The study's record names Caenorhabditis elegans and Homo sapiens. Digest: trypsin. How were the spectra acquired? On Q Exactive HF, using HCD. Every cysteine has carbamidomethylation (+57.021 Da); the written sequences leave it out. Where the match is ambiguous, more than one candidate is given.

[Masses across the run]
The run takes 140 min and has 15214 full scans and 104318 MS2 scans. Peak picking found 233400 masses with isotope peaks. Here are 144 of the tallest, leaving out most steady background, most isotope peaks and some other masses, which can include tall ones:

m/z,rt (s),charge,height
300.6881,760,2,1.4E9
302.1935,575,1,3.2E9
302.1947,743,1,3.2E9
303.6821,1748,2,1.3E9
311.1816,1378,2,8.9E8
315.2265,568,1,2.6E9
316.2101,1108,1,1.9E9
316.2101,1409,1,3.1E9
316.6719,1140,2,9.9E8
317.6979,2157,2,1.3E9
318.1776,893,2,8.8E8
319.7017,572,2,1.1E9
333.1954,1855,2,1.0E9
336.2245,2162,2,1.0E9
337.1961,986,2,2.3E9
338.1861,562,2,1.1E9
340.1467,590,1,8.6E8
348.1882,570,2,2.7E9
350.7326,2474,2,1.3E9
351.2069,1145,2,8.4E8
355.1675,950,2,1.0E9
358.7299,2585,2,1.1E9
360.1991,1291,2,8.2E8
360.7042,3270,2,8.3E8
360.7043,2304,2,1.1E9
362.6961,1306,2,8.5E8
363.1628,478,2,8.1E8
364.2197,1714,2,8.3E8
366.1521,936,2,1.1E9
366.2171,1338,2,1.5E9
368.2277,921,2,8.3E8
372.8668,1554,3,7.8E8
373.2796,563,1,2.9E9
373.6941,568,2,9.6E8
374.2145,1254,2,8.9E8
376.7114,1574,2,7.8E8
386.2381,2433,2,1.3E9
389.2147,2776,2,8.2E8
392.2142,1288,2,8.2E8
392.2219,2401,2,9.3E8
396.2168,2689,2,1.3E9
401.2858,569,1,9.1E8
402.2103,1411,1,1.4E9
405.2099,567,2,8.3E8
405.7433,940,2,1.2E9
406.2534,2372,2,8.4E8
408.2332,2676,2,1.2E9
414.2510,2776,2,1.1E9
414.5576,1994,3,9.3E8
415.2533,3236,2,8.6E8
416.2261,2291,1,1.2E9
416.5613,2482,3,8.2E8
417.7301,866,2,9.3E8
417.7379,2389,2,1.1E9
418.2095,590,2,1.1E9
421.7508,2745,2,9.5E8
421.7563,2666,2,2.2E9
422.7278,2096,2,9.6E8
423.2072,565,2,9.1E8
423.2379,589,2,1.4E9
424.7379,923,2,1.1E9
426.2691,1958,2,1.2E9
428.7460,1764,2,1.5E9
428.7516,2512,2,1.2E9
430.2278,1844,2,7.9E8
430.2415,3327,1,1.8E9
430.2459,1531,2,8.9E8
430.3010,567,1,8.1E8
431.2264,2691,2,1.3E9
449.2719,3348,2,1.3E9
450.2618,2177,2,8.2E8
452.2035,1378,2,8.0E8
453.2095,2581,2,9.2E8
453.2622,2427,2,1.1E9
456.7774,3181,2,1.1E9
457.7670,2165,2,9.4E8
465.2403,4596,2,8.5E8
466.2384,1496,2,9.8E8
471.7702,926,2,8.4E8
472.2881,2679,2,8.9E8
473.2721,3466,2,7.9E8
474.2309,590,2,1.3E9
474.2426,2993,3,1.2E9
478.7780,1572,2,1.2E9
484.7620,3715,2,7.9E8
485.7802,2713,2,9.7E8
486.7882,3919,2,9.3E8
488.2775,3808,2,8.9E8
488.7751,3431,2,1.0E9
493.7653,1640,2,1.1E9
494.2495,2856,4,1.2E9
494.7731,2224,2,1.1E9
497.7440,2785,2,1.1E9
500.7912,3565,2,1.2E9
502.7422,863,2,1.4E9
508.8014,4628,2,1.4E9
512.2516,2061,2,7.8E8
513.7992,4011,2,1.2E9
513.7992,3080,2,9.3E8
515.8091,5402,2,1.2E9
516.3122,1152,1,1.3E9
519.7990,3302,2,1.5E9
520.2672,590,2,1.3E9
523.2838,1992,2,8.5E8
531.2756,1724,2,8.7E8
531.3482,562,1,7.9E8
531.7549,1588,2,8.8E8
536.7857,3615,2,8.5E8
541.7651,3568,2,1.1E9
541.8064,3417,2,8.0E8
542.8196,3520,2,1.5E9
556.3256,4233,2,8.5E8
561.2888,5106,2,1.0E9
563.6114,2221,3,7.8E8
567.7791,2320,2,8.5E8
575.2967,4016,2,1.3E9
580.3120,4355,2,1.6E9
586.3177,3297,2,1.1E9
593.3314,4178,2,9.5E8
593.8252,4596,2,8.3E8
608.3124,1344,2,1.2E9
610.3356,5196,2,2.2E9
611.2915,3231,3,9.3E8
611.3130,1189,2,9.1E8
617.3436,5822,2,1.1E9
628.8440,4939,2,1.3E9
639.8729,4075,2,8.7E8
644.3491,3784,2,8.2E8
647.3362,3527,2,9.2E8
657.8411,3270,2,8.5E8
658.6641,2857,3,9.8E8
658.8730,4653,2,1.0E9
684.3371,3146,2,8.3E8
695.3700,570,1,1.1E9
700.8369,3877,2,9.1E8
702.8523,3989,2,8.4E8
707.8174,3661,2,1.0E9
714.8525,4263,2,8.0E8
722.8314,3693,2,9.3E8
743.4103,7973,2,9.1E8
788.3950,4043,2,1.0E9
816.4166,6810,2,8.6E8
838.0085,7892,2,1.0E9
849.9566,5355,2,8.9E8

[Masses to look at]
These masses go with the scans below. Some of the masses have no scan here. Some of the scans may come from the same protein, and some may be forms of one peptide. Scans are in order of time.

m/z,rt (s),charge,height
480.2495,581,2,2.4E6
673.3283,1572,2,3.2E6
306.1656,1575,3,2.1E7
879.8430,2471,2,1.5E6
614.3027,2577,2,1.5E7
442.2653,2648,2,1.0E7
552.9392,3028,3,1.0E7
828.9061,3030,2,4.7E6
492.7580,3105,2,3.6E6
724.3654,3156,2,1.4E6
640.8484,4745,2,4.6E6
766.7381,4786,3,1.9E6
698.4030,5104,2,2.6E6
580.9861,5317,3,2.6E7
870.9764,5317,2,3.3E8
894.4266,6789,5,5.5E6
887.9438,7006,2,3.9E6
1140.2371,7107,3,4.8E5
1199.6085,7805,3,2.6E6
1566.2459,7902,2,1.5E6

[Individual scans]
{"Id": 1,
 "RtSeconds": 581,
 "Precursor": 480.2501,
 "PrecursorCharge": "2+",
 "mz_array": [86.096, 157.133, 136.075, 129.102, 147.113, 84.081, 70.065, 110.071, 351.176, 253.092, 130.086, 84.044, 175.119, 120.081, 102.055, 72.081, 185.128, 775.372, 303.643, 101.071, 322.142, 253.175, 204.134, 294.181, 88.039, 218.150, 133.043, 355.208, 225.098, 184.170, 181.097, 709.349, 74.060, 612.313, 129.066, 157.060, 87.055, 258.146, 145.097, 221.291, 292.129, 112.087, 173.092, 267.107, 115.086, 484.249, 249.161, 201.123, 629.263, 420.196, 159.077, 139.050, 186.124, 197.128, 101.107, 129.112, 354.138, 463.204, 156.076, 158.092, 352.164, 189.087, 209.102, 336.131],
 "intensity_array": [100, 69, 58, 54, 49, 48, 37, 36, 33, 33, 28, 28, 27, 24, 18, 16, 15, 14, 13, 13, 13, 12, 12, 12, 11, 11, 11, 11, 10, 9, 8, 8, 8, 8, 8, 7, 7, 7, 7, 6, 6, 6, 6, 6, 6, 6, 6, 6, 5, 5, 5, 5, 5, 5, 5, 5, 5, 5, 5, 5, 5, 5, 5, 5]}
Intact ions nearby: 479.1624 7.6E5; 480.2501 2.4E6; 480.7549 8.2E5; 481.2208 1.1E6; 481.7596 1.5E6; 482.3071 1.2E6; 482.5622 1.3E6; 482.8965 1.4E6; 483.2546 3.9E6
First choice: ALYQEHAK - secure, 99%
Source protein: PAX3- and PAX7-binding protein 1 (PAXBP1, Q9Y5B6, Homo sapiens)
Assigned peaks: 84.04 is Imm-E-H2O, 84.08 is Imm-K-NH3, 86.10 is Imm-L/I, 101.07 is Imm-Q, 101.11 is Imm-K, 102.06 is Imm-E, 110.07 is Imm-H, 129.10 is y1-H2O, 130.09 is y1-NH3, 136.08 is Imm-Y, 147.11 is y1, 157.13 is a2, 185.13 is b2, 201.12 is y2-NH3, 218.15 is y2, 355.21 is y3, 484.25 is y4, 612.31 is y5, 775.37 is y6

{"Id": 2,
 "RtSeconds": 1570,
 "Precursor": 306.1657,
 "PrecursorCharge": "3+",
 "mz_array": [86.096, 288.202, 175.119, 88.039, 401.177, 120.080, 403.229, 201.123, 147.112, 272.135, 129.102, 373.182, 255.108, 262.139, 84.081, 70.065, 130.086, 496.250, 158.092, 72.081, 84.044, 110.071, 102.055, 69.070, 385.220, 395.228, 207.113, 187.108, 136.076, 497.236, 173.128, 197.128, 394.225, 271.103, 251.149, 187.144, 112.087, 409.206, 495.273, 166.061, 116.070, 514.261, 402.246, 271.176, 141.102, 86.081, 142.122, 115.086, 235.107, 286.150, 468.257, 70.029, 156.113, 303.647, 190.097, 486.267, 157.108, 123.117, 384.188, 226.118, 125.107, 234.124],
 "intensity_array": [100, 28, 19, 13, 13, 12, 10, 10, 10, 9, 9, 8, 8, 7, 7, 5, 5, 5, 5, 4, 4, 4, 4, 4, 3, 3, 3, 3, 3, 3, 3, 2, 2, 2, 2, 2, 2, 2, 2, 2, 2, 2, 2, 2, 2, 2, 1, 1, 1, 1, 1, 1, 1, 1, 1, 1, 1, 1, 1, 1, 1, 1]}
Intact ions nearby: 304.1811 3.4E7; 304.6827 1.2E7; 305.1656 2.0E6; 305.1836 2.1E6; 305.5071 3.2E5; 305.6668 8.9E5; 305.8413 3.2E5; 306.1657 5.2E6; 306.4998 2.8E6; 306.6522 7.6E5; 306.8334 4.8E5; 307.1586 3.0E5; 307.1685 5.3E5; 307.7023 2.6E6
First choice: DRELDLR - favoured, 75%; else another sequence or form - outside chance, 25%
Source protein: U2 small nuclear ribonucleoprotein A' (SNRPA1, P09661, Homo sapiens), if the peptide is right
Assigned peaks: 84.04 is Imm-E-H2O, 86.10 is Imm-L/I, 88.04 is a1, 102.06 is Imm-E, 112.09 is Imm-R-NH3, 157.11 is y1-H2O, 158.09 is y1-NH3, 175.12 is y1, 255.11 is b2-NH3, 271.18 is y2-NH3, 272.14 is b2, 286.15 is int. RE, 288.20 is y2, 373.18 is a3, 385.22 is y3-H2O, 401.18 is b3, 403.23 is y3, 486.27 is a4, 496.25 is b4-H2O, 497.24 is b4-NH3, 514.26 is b4

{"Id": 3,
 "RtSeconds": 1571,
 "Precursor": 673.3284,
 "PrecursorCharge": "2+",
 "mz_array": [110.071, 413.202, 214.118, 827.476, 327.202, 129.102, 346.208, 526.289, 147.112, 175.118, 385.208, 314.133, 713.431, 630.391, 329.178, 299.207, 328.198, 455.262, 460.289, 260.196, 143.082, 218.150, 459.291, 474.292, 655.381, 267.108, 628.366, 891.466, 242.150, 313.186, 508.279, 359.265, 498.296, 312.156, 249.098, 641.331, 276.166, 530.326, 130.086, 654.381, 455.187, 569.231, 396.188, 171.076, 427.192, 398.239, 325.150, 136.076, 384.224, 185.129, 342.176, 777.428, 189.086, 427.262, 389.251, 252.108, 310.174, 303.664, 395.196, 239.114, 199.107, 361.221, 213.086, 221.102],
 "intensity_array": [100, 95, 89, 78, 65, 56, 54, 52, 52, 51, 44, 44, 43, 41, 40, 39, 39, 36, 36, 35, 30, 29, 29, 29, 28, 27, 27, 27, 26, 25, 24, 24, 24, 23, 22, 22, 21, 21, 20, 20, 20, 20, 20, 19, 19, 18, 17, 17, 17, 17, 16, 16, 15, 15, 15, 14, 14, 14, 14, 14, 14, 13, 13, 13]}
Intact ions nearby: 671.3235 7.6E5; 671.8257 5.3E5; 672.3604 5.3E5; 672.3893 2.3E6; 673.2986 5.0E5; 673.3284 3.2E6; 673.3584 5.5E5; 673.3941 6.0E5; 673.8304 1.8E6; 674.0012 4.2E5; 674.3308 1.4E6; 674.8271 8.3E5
First choice: STEHNM(ox)GLALTR - secure, 99%
Source protein: Alpha-1,6-mannosyl-glycoprotein 2-beta-N-acetylglucosaminyltransferase (MGAT2, Q10469, Homo sapiens)
Assigned peaks: 110.07 is Imm-H, 171.08 is b2-H2O, 175.12 is y1, 189.09 is b2, 276.17 is y2, 389.25 is y3, 427.19 is a4, 455.19 is b4, 460.29 is y4, 569.23 is b5, 630.39 is y6, 641.33 is p-CH4SO++, 713.43 is y7-CH4SO, 777.43 is y7, 827.48 is y8-CH4SO, 891.47 is y8

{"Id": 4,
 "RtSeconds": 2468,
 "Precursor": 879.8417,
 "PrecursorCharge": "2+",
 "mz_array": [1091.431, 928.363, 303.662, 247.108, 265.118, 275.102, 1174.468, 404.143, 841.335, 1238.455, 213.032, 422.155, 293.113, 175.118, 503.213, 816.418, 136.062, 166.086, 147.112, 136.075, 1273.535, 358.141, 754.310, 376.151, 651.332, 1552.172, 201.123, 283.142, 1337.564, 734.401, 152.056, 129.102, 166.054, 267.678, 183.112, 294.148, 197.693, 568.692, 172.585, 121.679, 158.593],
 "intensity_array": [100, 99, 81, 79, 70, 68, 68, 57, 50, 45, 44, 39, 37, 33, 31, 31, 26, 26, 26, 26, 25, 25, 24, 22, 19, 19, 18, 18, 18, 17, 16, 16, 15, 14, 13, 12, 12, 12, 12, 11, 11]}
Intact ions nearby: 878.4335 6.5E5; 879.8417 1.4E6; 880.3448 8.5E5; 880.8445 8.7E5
First choice: unassigned

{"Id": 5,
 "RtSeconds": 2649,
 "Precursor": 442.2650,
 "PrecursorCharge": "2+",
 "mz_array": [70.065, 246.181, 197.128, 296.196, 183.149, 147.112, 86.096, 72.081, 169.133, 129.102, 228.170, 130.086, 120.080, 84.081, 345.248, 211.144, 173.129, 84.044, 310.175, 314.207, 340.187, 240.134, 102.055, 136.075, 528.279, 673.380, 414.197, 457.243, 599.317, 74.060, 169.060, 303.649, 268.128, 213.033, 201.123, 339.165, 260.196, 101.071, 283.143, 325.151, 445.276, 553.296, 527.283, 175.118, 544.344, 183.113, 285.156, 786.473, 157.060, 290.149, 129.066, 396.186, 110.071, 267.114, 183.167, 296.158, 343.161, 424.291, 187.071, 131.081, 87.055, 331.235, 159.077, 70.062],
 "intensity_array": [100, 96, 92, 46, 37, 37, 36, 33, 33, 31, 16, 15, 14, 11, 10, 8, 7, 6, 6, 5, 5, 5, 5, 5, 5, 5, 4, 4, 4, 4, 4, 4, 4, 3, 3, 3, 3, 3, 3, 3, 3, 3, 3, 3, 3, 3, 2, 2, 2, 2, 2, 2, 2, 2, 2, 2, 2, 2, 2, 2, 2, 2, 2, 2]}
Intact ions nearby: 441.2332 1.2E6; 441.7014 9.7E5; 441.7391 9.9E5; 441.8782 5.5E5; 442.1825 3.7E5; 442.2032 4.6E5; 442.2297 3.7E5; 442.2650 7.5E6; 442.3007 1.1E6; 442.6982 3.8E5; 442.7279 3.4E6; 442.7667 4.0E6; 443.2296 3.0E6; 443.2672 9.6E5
First choice: PLEVNAIK - probable, 95%
Source protein: U4/U6.U5 tri-snRNP-associated protein 1 (SART1, O43290, Homo sapiens)
Assigned peaks: 70.07 is Imm-P, 72.08 is Imm-V, 84.04 is Imm-E-H2O, 84.08 is Imm-K-NH3, 86.10 is Imm-L/I, 87.06 is Imm-N, 102.06 is Imm-E, 129.10 is y1-H2O, 130.09 is y1-NH3, 147.11 is y1, 183.15 is a2, 211.14 is b2, 260.20 is y2, 285.16 is int. VNA, 314.21 is y3-NH3, 325.15 is int. EVN-H2O, 331.24 is y3, 340.19 is b3, 343.16 is int. EVN, 414.20 is int. EVNA, 445.28 is y4, 544.34 is y5, 553.30 is b5, 673.38 is y6, 786.47 is y7

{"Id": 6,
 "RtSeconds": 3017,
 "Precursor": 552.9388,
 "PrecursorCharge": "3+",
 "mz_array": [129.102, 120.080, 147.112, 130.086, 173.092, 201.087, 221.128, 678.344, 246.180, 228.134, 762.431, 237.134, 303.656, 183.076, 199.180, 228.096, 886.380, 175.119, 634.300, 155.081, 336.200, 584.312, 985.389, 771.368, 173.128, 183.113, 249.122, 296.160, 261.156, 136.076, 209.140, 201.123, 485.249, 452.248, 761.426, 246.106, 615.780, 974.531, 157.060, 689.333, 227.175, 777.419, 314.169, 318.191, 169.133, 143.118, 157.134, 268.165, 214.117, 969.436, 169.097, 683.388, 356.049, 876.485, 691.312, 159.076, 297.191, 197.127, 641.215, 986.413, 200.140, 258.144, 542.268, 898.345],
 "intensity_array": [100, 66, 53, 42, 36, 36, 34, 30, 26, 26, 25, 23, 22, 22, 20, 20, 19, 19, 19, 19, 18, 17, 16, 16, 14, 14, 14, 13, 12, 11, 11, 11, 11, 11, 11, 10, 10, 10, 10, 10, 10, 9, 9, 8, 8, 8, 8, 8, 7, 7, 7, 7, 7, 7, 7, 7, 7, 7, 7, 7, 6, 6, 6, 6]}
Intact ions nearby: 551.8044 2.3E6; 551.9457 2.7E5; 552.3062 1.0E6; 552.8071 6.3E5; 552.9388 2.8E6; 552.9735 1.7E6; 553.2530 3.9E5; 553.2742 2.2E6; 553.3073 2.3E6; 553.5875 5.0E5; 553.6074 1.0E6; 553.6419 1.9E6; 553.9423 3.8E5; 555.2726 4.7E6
First choice: EALLSSAVDHGSDEVK - secure, 99%
Source protein: T-complex protein 1 subunit beta (CCT2, P78371, Homo sapiens)
Assigned peaks: 129.10 is y1-H2O, 130.09 is y1-NH3, 147.11 is y1, 173.09 is a2, 183.08 is b2-H2O, 201.09 is b2, 228.10 is int. SSA-H2O, 246.11 is int. SSA, 246.18 is y2, 258.14 is int. SAV, 296.16 is b3-H2O, 314.17 is b3, 615.78 is y12++, 634.30 is y6, 771.37 is y7, 886.38 is y8

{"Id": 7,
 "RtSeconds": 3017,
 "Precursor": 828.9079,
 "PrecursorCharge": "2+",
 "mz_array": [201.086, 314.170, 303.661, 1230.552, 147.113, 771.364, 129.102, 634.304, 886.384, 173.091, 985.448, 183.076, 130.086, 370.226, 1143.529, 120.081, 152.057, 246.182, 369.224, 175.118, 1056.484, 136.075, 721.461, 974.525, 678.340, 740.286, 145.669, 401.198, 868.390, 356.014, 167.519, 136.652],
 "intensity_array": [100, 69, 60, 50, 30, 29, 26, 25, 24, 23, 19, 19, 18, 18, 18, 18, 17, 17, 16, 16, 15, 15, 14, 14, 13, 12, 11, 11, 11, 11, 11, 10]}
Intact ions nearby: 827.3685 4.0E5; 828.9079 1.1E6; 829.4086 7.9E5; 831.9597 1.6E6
The same neutral mass as scan 6, at another charge and at about the same time. The peaks in common include scan 6's b2, b3, y1, y2, y6, y7 and y8.
First choice: EALLSSAVDHGSDEVK - secure, 99%
Source protein: T-complex protein 1 subunit beta (CCT2, P78371, Homo sapiens)
Assigned peaks: 129.10 is y1-H2O, 130.09 is y1-NH3, 147.11 is y1, 173.09 is a2, 183.08 is b2-H2O, 201.09 is b2, 246.18 is y2, 314.17 is b3, 634.30 is y6, 771.36 is y7, 868.39 is y8-H2O, 886.38 is y8, 985.45 is y9, 1056.48 is y10, 1143.53 is y11, 1230.55 is y12

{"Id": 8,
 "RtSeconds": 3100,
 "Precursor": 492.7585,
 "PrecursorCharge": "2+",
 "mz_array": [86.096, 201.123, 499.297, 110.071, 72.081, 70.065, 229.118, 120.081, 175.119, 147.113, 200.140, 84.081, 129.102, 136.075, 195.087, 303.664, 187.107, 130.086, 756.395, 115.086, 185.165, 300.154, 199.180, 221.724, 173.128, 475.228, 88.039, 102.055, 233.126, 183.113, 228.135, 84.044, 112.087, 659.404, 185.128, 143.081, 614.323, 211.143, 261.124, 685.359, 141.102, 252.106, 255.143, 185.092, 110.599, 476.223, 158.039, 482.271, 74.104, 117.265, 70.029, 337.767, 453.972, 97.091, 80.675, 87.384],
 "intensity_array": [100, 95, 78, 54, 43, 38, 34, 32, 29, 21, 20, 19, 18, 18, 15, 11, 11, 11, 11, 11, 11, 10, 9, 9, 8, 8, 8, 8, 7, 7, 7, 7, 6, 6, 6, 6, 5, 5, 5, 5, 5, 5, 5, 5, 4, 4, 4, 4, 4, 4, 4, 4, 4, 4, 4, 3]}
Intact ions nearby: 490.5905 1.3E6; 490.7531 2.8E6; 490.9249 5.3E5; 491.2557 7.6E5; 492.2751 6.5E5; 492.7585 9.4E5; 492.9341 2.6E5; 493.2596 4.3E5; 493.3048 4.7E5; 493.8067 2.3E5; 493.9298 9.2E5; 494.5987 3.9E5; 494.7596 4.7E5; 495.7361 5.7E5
First choice: DLAADPLNR - secure, 99%
Source protein: Armadillo repeat-containing protein 1 (ARMC1, Q9NVT9, Homo sapiens)
Assigned peaks: 70.07 is Imm-P, 86.10 is Imm-L/I, 88.04 is a1, 112.09 is Imm-R-NH3, 115.09 is int. AA-CO, 143.08 is int. AA, 175.12 is y1, 185.13 is int. LA, 200.14 is int. LN-CO, 201.12 is a2, 211.14 is int. PL, 228.14 is int. LN, 229.12 is b2, 300.15 is b3, 482.27 is y4-NH3, 499.30 is y4, 614.32 is y5, 685.36 is y6, 756.40 is y7

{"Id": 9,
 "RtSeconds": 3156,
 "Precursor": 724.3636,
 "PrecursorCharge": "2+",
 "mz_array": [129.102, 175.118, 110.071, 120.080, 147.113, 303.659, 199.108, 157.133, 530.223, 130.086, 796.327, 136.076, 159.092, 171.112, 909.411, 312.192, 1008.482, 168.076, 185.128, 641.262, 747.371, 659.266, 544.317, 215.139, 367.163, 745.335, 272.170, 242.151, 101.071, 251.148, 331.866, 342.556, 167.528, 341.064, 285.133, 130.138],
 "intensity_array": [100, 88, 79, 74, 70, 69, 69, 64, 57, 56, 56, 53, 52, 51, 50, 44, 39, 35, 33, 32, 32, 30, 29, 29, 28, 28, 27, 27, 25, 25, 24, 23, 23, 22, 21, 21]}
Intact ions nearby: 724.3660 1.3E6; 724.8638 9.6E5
First choice: TPIQVLHEYGM(diox)K - probable, 85%; else another sequence or form - outside chance, 15%
Source protein: Interferon-inducible double-stranded RNA-dependent protein kinase activator A (PRKRA, O75569, Homo sapiens)
Assigned peaks: 101.07 is Imm-Q, 110.07 is Imm-H, 129.10 is y1-H2O, 130.09 is y1-NH3, 136.08 is Imm-Y, 147.11 is y1, 171.11 is a2, 199.11 is b2, 242.15 is int. IQ, 251.15 is int. LH, 312.19 is b3, 367.16 is y3, 530.22 is y4, 641.26 is y5-H2O, 659.27 is y5, 796.33 is y6, 909.41 is y7, 1008.48 is y8

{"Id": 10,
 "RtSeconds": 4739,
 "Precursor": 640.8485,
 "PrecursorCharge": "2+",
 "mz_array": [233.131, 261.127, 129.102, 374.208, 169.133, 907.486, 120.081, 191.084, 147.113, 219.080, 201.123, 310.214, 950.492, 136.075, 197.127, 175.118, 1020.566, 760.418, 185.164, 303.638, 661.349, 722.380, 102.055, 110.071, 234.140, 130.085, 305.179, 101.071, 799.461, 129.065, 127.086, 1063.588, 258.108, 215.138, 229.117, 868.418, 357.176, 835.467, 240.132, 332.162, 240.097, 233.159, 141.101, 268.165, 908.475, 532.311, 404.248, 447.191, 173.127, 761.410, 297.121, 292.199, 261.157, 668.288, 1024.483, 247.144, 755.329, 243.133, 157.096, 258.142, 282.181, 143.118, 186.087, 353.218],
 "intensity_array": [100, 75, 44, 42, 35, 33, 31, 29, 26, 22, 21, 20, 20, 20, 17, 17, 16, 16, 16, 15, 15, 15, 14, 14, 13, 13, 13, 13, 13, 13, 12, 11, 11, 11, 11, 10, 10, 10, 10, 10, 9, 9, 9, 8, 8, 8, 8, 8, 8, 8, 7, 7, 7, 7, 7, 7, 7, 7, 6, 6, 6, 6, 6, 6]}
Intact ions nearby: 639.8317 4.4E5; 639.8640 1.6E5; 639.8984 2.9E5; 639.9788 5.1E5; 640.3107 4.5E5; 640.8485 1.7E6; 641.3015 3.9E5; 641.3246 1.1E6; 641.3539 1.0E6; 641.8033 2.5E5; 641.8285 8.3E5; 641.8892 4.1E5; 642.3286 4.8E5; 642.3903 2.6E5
First choice: M(ox)LLFVEQVASK - secure, 99%
Source protein: La-related protein 4 (LARP4, Q71RC2, Homo sapiens)
Assigned peaks: 101.07 is Imm-Q, 102.06 is Imm-E, 120.08 is Imm-F, 129.10 is y1-H2O, 130.09 is y1-NH3, 147.11 is y1, 197.13 is b2-CH4SO, 233.13 is a2, 258.14 is y5-NH3++, 261.13 is b2, 305.18 is y3, 310.21 is b3-CH4SO, 357.18 is int. VEQ, 374.21 is b3, 404.25 is y4, 532.31 is y5, 661.35 is y6, 760.42 is y7, 907.49 is y8, 1020.57 is y9

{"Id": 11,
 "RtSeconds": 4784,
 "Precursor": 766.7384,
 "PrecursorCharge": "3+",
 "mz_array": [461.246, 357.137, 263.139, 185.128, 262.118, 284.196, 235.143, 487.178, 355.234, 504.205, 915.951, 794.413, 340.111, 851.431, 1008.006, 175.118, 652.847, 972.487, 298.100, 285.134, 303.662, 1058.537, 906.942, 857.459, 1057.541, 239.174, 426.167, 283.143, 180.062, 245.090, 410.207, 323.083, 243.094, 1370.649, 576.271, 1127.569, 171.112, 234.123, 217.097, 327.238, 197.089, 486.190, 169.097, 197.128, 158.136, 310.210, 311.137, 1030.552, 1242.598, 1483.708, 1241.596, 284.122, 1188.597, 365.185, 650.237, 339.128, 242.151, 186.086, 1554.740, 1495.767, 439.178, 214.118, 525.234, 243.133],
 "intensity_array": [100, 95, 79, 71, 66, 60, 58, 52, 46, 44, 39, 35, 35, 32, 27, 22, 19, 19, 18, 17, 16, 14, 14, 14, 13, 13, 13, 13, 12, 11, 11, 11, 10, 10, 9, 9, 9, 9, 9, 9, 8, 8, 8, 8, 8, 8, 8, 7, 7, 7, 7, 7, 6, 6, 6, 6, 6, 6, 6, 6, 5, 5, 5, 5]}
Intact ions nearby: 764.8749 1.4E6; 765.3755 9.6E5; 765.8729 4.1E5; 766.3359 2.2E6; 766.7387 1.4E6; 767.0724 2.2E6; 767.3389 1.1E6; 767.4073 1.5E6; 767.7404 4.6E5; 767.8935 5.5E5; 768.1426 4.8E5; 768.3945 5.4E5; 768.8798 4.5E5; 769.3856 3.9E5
First choice: AIVAIENPADVSVISSRN(deam)TGQR - probable, 90%; else AIVAIENPADVSVISSRNTGQ(deam)R - outside chance, 5%
Positional isomers that this scan does not fully resolve.
Source protein: Small ribosomal subunit protein uS2 (RPSA, P08865, Homo sapiens) (or a close relative)
Assigned peaks (top candidate): 175.12 is y1, 185.13 is b2, 284.12 is int. PAD, 284.20 is b3, 327.24 is a4, 355.23 is b4, 410.21 is y7++, 461.25 is y4, 576.27 is y5, 652.85 is y12++, 794.41 is y15++, 851.43 is y16++, 906.94 is y17-H2O++, 915.95 is y17++, 972.49 is y18++, 1008.01 is y19++, 1057.54 is y20++, 1188.60 is y11-NH3

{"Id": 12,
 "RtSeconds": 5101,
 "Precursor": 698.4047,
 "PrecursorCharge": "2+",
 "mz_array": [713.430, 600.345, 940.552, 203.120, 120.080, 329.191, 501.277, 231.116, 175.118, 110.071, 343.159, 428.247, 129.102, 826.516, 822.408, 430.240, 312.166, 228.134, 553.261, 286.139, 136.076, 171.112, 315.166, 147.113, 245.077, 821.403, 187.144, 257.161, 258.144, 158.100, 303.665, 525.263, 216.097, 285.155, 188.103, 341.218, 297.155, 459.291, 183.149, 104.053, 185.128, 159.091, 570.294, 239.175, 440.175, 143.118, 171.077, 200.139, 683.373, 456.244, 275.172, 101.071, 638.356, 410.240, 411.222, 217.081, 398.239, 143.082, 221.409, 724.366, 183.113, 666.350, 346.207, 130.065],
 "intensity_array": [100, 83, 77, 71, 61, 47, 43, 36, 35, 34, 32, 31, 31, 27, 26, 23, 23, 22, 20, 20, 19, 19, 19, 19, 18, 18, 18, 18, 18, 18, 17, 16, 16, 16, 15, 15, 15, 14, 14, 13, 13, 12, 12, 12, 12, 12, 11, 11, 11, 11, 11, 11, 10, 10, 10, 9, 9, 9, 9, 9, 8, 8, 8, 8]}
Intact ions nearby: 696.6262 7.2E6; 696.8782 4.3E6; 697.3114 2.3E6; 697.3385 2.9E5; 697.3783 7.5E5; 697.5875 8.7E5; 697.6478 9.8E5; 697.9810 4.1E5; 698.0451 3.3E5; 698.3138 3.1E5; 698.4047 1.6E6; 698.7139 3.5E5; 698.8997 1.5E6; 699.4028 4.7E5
First choice: LGNGINIIVATPGR at M+1 - probable, 90%
Source protein: ATP-dependent RNA helicase DDX18 (DDX18, Q9NVP1, Homo sapiens)
Assigned peaks: 143.12 is a2, 171.11 is b2, 175.12 is y1, 257.16 is a3, 285.16 is b3, 312.17 is y3-NH3, 329.19 is y3, 341.22 is int. INI, 398.24 is int. GINI, 430.24 is y4, 501.28 is y5, 600.35 is y6, 713.43 is y7, 826.52 is y8, 940.55 is y9

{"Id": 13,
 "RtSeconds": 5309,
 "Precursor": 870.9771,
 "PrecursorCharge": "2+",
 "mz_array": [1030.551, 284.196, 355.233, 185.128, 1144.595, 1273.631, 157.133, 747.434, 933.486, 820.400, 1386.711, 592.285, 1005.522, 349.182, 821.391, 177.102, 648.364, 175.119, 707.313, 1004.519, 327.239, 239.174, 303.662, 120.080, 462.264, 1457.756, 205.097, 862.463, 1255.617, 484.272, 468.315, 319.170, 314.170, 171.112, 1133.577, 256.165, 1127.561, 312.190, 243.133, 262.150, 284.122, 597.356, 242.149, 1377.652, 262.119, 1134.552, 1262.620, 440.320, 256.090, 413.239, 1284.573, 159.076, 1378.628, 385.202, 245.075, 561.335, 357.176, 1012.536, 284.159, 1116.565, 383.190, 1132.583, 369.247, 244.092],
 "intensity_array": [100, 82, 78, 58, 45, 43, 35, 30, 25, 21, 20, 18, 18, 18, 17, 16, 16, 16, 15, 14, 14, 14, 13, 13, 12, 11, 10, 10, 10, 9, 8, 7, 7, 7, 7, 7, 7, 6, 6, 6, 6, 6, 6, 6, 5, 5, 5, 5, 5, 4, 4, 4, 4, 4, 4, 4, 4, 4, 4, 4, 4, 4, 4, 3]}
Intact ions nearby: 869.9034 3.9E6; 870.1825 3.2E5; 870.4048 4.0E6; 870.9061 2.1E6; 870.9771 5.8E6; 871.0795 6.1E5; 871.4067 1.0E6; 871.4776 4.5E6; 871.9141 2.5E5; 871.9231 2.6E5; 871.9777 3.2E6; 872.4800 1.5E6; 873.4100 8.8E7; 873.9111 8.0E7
Compared with scan 11, the neutral mass is about 557.25 Da lighter. Shared peaks include that scan's b2, b3, b4 and y1.
First choice: AIVAIENPADVSVISSR - secure, 99%
Source protein: Small ribosomal subunit protein uS2 (RPSA, P08865, Homo sapiens) (or a close relative)
Assigned peaks: 157.13 is a2, 171.11 is int. VA, 175.12 is y1, 185.13 is b2, 243.13 is int. IE, 244.09 is int. EN, 262.15 is y2, 284.12 is int. PAD, 284.20 is b3, 314.17 is int. AIE, 327.24 is a4, 349.18 is y3, 355.23 is b4, 357.18 is int. IEN, 383.19 is int. PADV, 413.24 is int. VAIE, 440.32 is a5, 462.26 is y4, 468.32 is b5, 561.34 is y5, 597.36 is b6, 648.36 is y6, 747.43 is y7, 862.46 is y8, 933.49 is y9, 1012.54 is y10-H2O, 1030.55 is y10, 1127.56 is y11-NH3, 1144.60 is y11, 1255.62 is y12-H2O, 1273.63 is y12, 1386.71 is y13, 1457.76 is y14
Apparently also in the isolation window: GFGTDEQAIIDCLGSR, 2+, precursor 869.90. Ions: 205.10 is b2, 262.12 is b3, 319.17 is y3, 592.29 is y5, 707.31 is y6, 820.40 is y7, 1004.52 is y9

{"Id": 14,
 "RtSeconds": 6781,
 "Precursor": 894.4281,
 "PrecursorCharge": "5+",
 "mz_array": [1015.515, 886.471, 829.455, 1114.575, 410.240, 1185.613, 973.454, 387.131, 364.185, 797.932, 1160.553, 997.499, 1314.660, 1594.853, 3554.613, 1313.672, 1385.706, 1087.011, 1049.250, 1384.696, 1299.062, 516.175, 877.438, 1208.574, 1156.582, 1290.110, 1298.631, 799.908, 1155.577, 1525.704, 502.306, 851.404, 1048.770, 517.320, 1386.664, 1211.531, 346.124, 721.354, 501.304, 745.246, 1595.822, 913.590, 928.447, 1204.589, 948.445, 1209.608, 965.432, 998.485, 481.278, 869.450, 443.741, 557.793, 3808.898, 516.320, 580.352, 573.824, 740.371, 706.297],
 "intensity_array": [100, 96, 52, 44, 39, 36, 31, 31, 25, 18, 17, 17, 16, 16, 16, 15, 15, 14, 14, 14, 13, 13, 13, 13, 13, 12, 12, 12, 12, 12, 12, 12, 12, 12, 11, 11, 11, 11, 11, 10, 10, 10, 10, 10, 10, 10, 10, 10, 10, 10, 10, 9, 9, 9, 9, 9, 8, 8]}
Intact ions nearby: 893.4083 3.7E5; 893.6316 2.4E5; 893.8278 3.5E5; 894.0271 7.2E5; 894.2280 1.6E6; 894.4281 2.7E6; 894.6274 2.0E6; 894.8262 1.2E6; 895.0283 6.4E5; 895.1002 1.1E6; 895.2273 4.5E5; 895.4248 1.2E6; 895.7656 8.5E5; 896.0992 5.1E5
First choice: unidentified

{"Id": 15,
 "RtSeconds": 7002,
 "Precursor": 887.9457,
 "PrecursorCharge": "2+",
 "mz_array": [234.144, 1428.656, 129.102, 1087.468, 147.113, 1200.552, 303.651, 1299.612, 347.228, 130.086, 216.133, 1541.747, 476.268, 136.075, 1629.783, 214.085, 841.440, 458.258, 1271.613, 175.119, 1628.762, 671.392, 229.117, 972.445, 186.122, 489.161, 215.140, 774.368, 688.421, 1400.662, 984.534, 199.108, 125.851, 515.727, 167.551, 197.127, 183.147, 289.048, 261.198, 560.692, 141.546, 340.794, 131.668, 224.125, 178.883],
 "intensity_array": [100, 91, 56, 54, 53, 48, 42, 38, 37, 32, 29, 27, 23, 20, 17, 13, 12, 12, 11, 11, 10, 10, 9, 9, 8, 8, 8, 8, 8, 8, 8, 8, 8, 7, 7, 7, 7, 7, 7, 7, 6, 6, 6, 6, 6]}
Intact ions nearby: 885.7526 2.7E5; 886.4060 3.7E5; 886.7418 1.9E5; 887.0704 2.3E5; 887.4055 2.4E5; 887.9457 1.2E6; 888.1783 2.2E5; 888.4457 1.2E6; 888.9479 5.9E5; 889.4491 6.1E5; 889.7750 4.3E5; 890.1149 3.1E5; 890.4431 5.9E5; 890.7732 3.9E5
First choice: (pyro)-QAFEELRDDLVELSK - secure, 99%
Source protein: Pumilio homolog 3 (PUM3, Q15397, Homo sapiens)
Assigned peaks: 129.10 is y1-H2O, 130.09 is y1-NH3, 147.11 is y1, 216.13 is y2-H2O, 229.12 is int. DL, 234.14 is y2, 347.23 is y3, 458.26 is y4-H2O, 476.27 is y4, 671.39 is y6-NH3, 688.42 is y6, 972.45 is b8, 1087.47 is b9, 1200.55 is b10, 1299.61 is b11, 1400.66 is a12, 1428.66 is b12, 1541.75 is b13, 1628.76 is b14

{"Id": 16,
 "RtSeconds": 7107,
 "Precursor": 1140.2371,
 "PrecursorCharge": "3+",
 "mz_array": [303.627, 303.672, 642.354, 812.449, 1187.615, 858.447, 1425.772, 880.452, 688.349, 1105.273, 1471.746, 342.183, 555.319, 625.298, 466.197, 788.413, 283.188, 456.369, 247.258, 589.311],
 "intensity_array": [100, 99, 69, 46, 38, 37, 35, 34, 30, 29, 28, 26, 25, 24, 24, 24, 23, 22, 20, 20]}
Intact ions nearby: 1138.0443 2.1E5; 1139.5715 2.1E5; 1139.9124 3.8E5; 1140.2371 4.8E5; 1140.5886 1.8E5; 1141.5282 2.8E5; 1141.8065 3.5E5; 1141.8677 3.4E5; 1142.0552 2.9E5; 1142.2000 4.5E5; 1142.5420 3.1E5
First choice: unassigned

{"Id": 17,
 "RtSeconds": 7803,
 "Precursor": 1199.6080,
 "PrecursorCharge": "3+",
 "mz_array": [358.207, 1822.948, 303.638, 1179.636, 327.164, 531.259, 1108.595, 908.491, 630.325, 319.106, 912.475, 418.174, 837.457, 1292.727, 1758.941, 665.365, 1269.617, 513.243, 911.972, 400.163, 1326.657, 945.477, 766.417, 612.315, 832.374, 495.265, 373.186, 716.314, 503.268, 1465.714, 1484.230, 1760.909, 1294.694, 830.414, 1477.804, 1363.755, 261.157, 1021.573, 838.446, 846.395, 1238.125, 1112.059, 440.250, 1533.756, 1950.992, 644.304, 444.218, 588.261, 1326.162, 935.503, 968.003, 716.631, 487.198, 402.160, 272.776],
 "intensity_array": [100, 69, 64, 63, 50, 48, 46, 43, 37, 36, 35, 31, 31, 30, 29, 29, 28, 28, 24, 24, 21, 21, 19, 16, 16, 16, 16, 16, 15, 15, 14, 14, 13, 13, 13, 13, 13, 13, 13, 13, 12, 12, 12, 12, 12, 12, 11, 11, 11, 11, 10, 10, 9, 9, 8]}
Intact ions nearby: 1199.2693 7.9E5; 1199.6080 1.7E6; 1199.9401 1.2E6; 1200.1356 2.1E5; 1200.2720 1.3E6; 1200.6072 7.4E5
First choice: SACVLVSDILGSATGDVQPTM(ox)NAIASLAATGLHPGGK at M+1 - favoured, 80%; else SACVLVSDILGSATGDVQ(deam)PTM(ox)NAIASLAATGLHPGGK - outside chance, 15%
Either deamidation, or the instrument picked a heavier isotope.
Source protein: Pumilio homolog 3 (PUM3, Q15397, Homo sapiens)
Assigned peaks (top candidate): 261.16 is y3, 319.11 is b3, 327.16 is int. QPT, 358.21 is y4, 373.19 is int. CVL, 400.16 is b4-H2O, 418.17 is b4, 495.27 is y5, 513.24 is b5-H2O, 531.26 is b5, 612.32 is b6-H2O, 630.33 is b6, 644.30 is int. PTM(ox)NAI, 665.37 is y7, 766.42 is y8, 832.37 is b8, 837.46 is y9, 908.49 is y10, 911.97 is y19++, 912.48 is y19++ isotope, 945.48 is b9, 1021.57 is y11, 1108.60 is y12, 1179.64 is y13, 1269.62 is y27++, 1292.73 is y14, 1326.16 is y28++, 1326.66 is y28++ isotope, 1363.76 is y15, 1477.80 is y16, 1758.94 is y19-CH4SO, 1822.95 is y19, 1950.99 is y20

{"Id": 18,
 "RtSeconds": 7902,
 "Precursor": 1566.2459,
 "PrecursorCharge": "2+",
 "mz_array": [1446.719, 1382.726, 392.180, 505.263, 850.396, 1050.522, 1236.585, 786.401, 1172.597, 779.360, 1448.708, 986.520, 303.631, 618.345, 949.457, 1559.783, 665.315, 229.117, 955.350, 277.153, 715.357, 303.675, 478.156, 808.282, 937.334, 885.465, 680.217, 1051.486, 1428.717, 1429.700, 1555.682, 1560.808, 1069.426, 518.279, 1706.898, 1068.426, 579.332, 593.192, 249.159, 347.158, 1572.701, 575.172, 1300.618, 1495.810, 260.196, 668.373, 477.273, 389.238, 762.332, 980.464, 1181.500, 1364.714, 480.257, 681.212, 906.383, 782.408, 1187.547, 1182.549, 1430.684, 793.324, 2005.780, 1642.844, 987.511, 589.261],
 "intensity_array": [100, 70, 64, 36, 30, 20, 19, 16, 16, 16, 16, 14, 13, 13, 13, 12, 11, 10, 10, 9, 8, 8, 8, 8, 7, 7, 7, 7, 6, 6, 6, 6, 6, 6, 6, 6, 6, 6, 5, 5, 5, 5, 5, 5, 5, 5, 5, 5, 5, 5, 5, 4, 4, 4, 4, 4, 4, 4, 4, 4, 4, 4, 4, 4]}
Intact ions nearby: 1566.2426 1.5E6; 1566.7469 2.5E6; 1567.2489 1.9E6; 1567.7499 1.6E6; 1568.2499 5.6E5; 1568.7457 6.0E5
First choice: DLYLISQM(ox)DSDQFIPIWTVANM(ox)EEIK - secure, 99%
Source protein: La-related protein 4 (LARP4, Q71RC2, Homo sapiens)
Assigned peaks: 229.12 is b2, 249.16 is int. LY-CO, 260.20 is y2, 277.15 is int. LY, 389.24 is y3, 392.18 is b3, 478.16 is int. SQM(ox)D, 505.26 is b4, 518.28 is y4, 618.35 is b5, 665.32 is y5, 668.37 is int. PIWTVA, 715.36 is y6-CH4SO, 762.33 is y6-NH3, 779.36 is y6, 786.40 is y7-CH4SO, 850.40 is y7, 885.47 is y8-CH4SO, 949.46 is y8, 980.46 is b8, 1050.52 is y9, 1172.60 is y10-CH4SO, 1182.55 is b10, 1236.59 is y10, 1382.73 is y12-CH4SO, 1428.72 is y12-H2O, 1429.70 is y12-NH3, 1446.72 is y12, 1495.81 is y13-CH4SO, 1555.68 is b13-NH3, 1559.78 is y13, 1572.70 is b13, 1706.90 is y14

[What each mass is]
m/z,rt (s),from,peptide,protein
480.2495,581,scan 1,ALYQEHAK,PAXBP1
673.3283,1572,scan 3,STEHNM(ox)GLALTR,MGAT2
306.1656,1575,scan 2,DRELDLR (uncertain),"SNRPA1, if the peptide is right"
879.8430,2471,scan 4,unknown,-
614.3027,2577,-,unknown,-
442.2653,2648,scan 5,PLEVNAIK,SART1
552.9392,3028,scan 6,EALLSSAVDHGSDEVK,CCT2
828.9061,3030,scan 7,EALLSSAVDHGSDEVK,CCT2
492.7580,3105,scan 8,DLAADPLNR,ARMC1
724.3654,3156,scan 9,TPIQVLHEYGM(diox)K,PRKRA
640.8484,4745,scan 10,M(ox)LLFVEQVASK,LARP4
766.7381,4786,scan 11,AIVAIENPADVSVISSRN(deam)TGQR (site uncertain),RPSA (or a close relative)
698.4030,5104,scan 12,LGNGINIIVATPGR at M+1,DDX18
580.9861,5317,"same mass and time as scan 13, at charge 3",AIVAIENPADVSVISSR,RPSA (or a close relative)
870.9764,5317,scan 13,AIVAIENPADVSVISSR,RPSA (or a close relative)
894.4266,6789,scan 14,unknown,-
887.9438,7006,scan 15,(pyro)-QAFEELRDDLVELSK,PUM3
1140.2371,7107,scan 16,unknown,-
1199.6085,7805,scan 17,SACVLVSDILGSATGDVQPTM(ox)NAIASLAATGLHPGGK at M+1 (uncertain),PUM3
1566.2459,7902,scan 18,DLYLISQM(ox)DSDQFIPIWTVANM(ox)EEIK,LARP4

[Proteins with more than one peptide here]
- Scans 10 and 18: 2 peptides of La-related protein 4 (LARP4, Q71RC2, Homo sapiens). These scans cover residues 1-11 and 139-164 of its 724 residues.
- Scans 11 and 13: 2 peptides of Small ribosomal subunit protein uS2 (RPSA, P08865, Homo sapiens). These scans cover residues 64-85 of its 295 residues. Each could also come from a close relative.
- Scans 15 and 17: 2 peptides of Pumilio homolog 3 (PUM3, Q15397, Homo sapiens). These scans cover residues 197-211 and 506-542 of its 648 residues.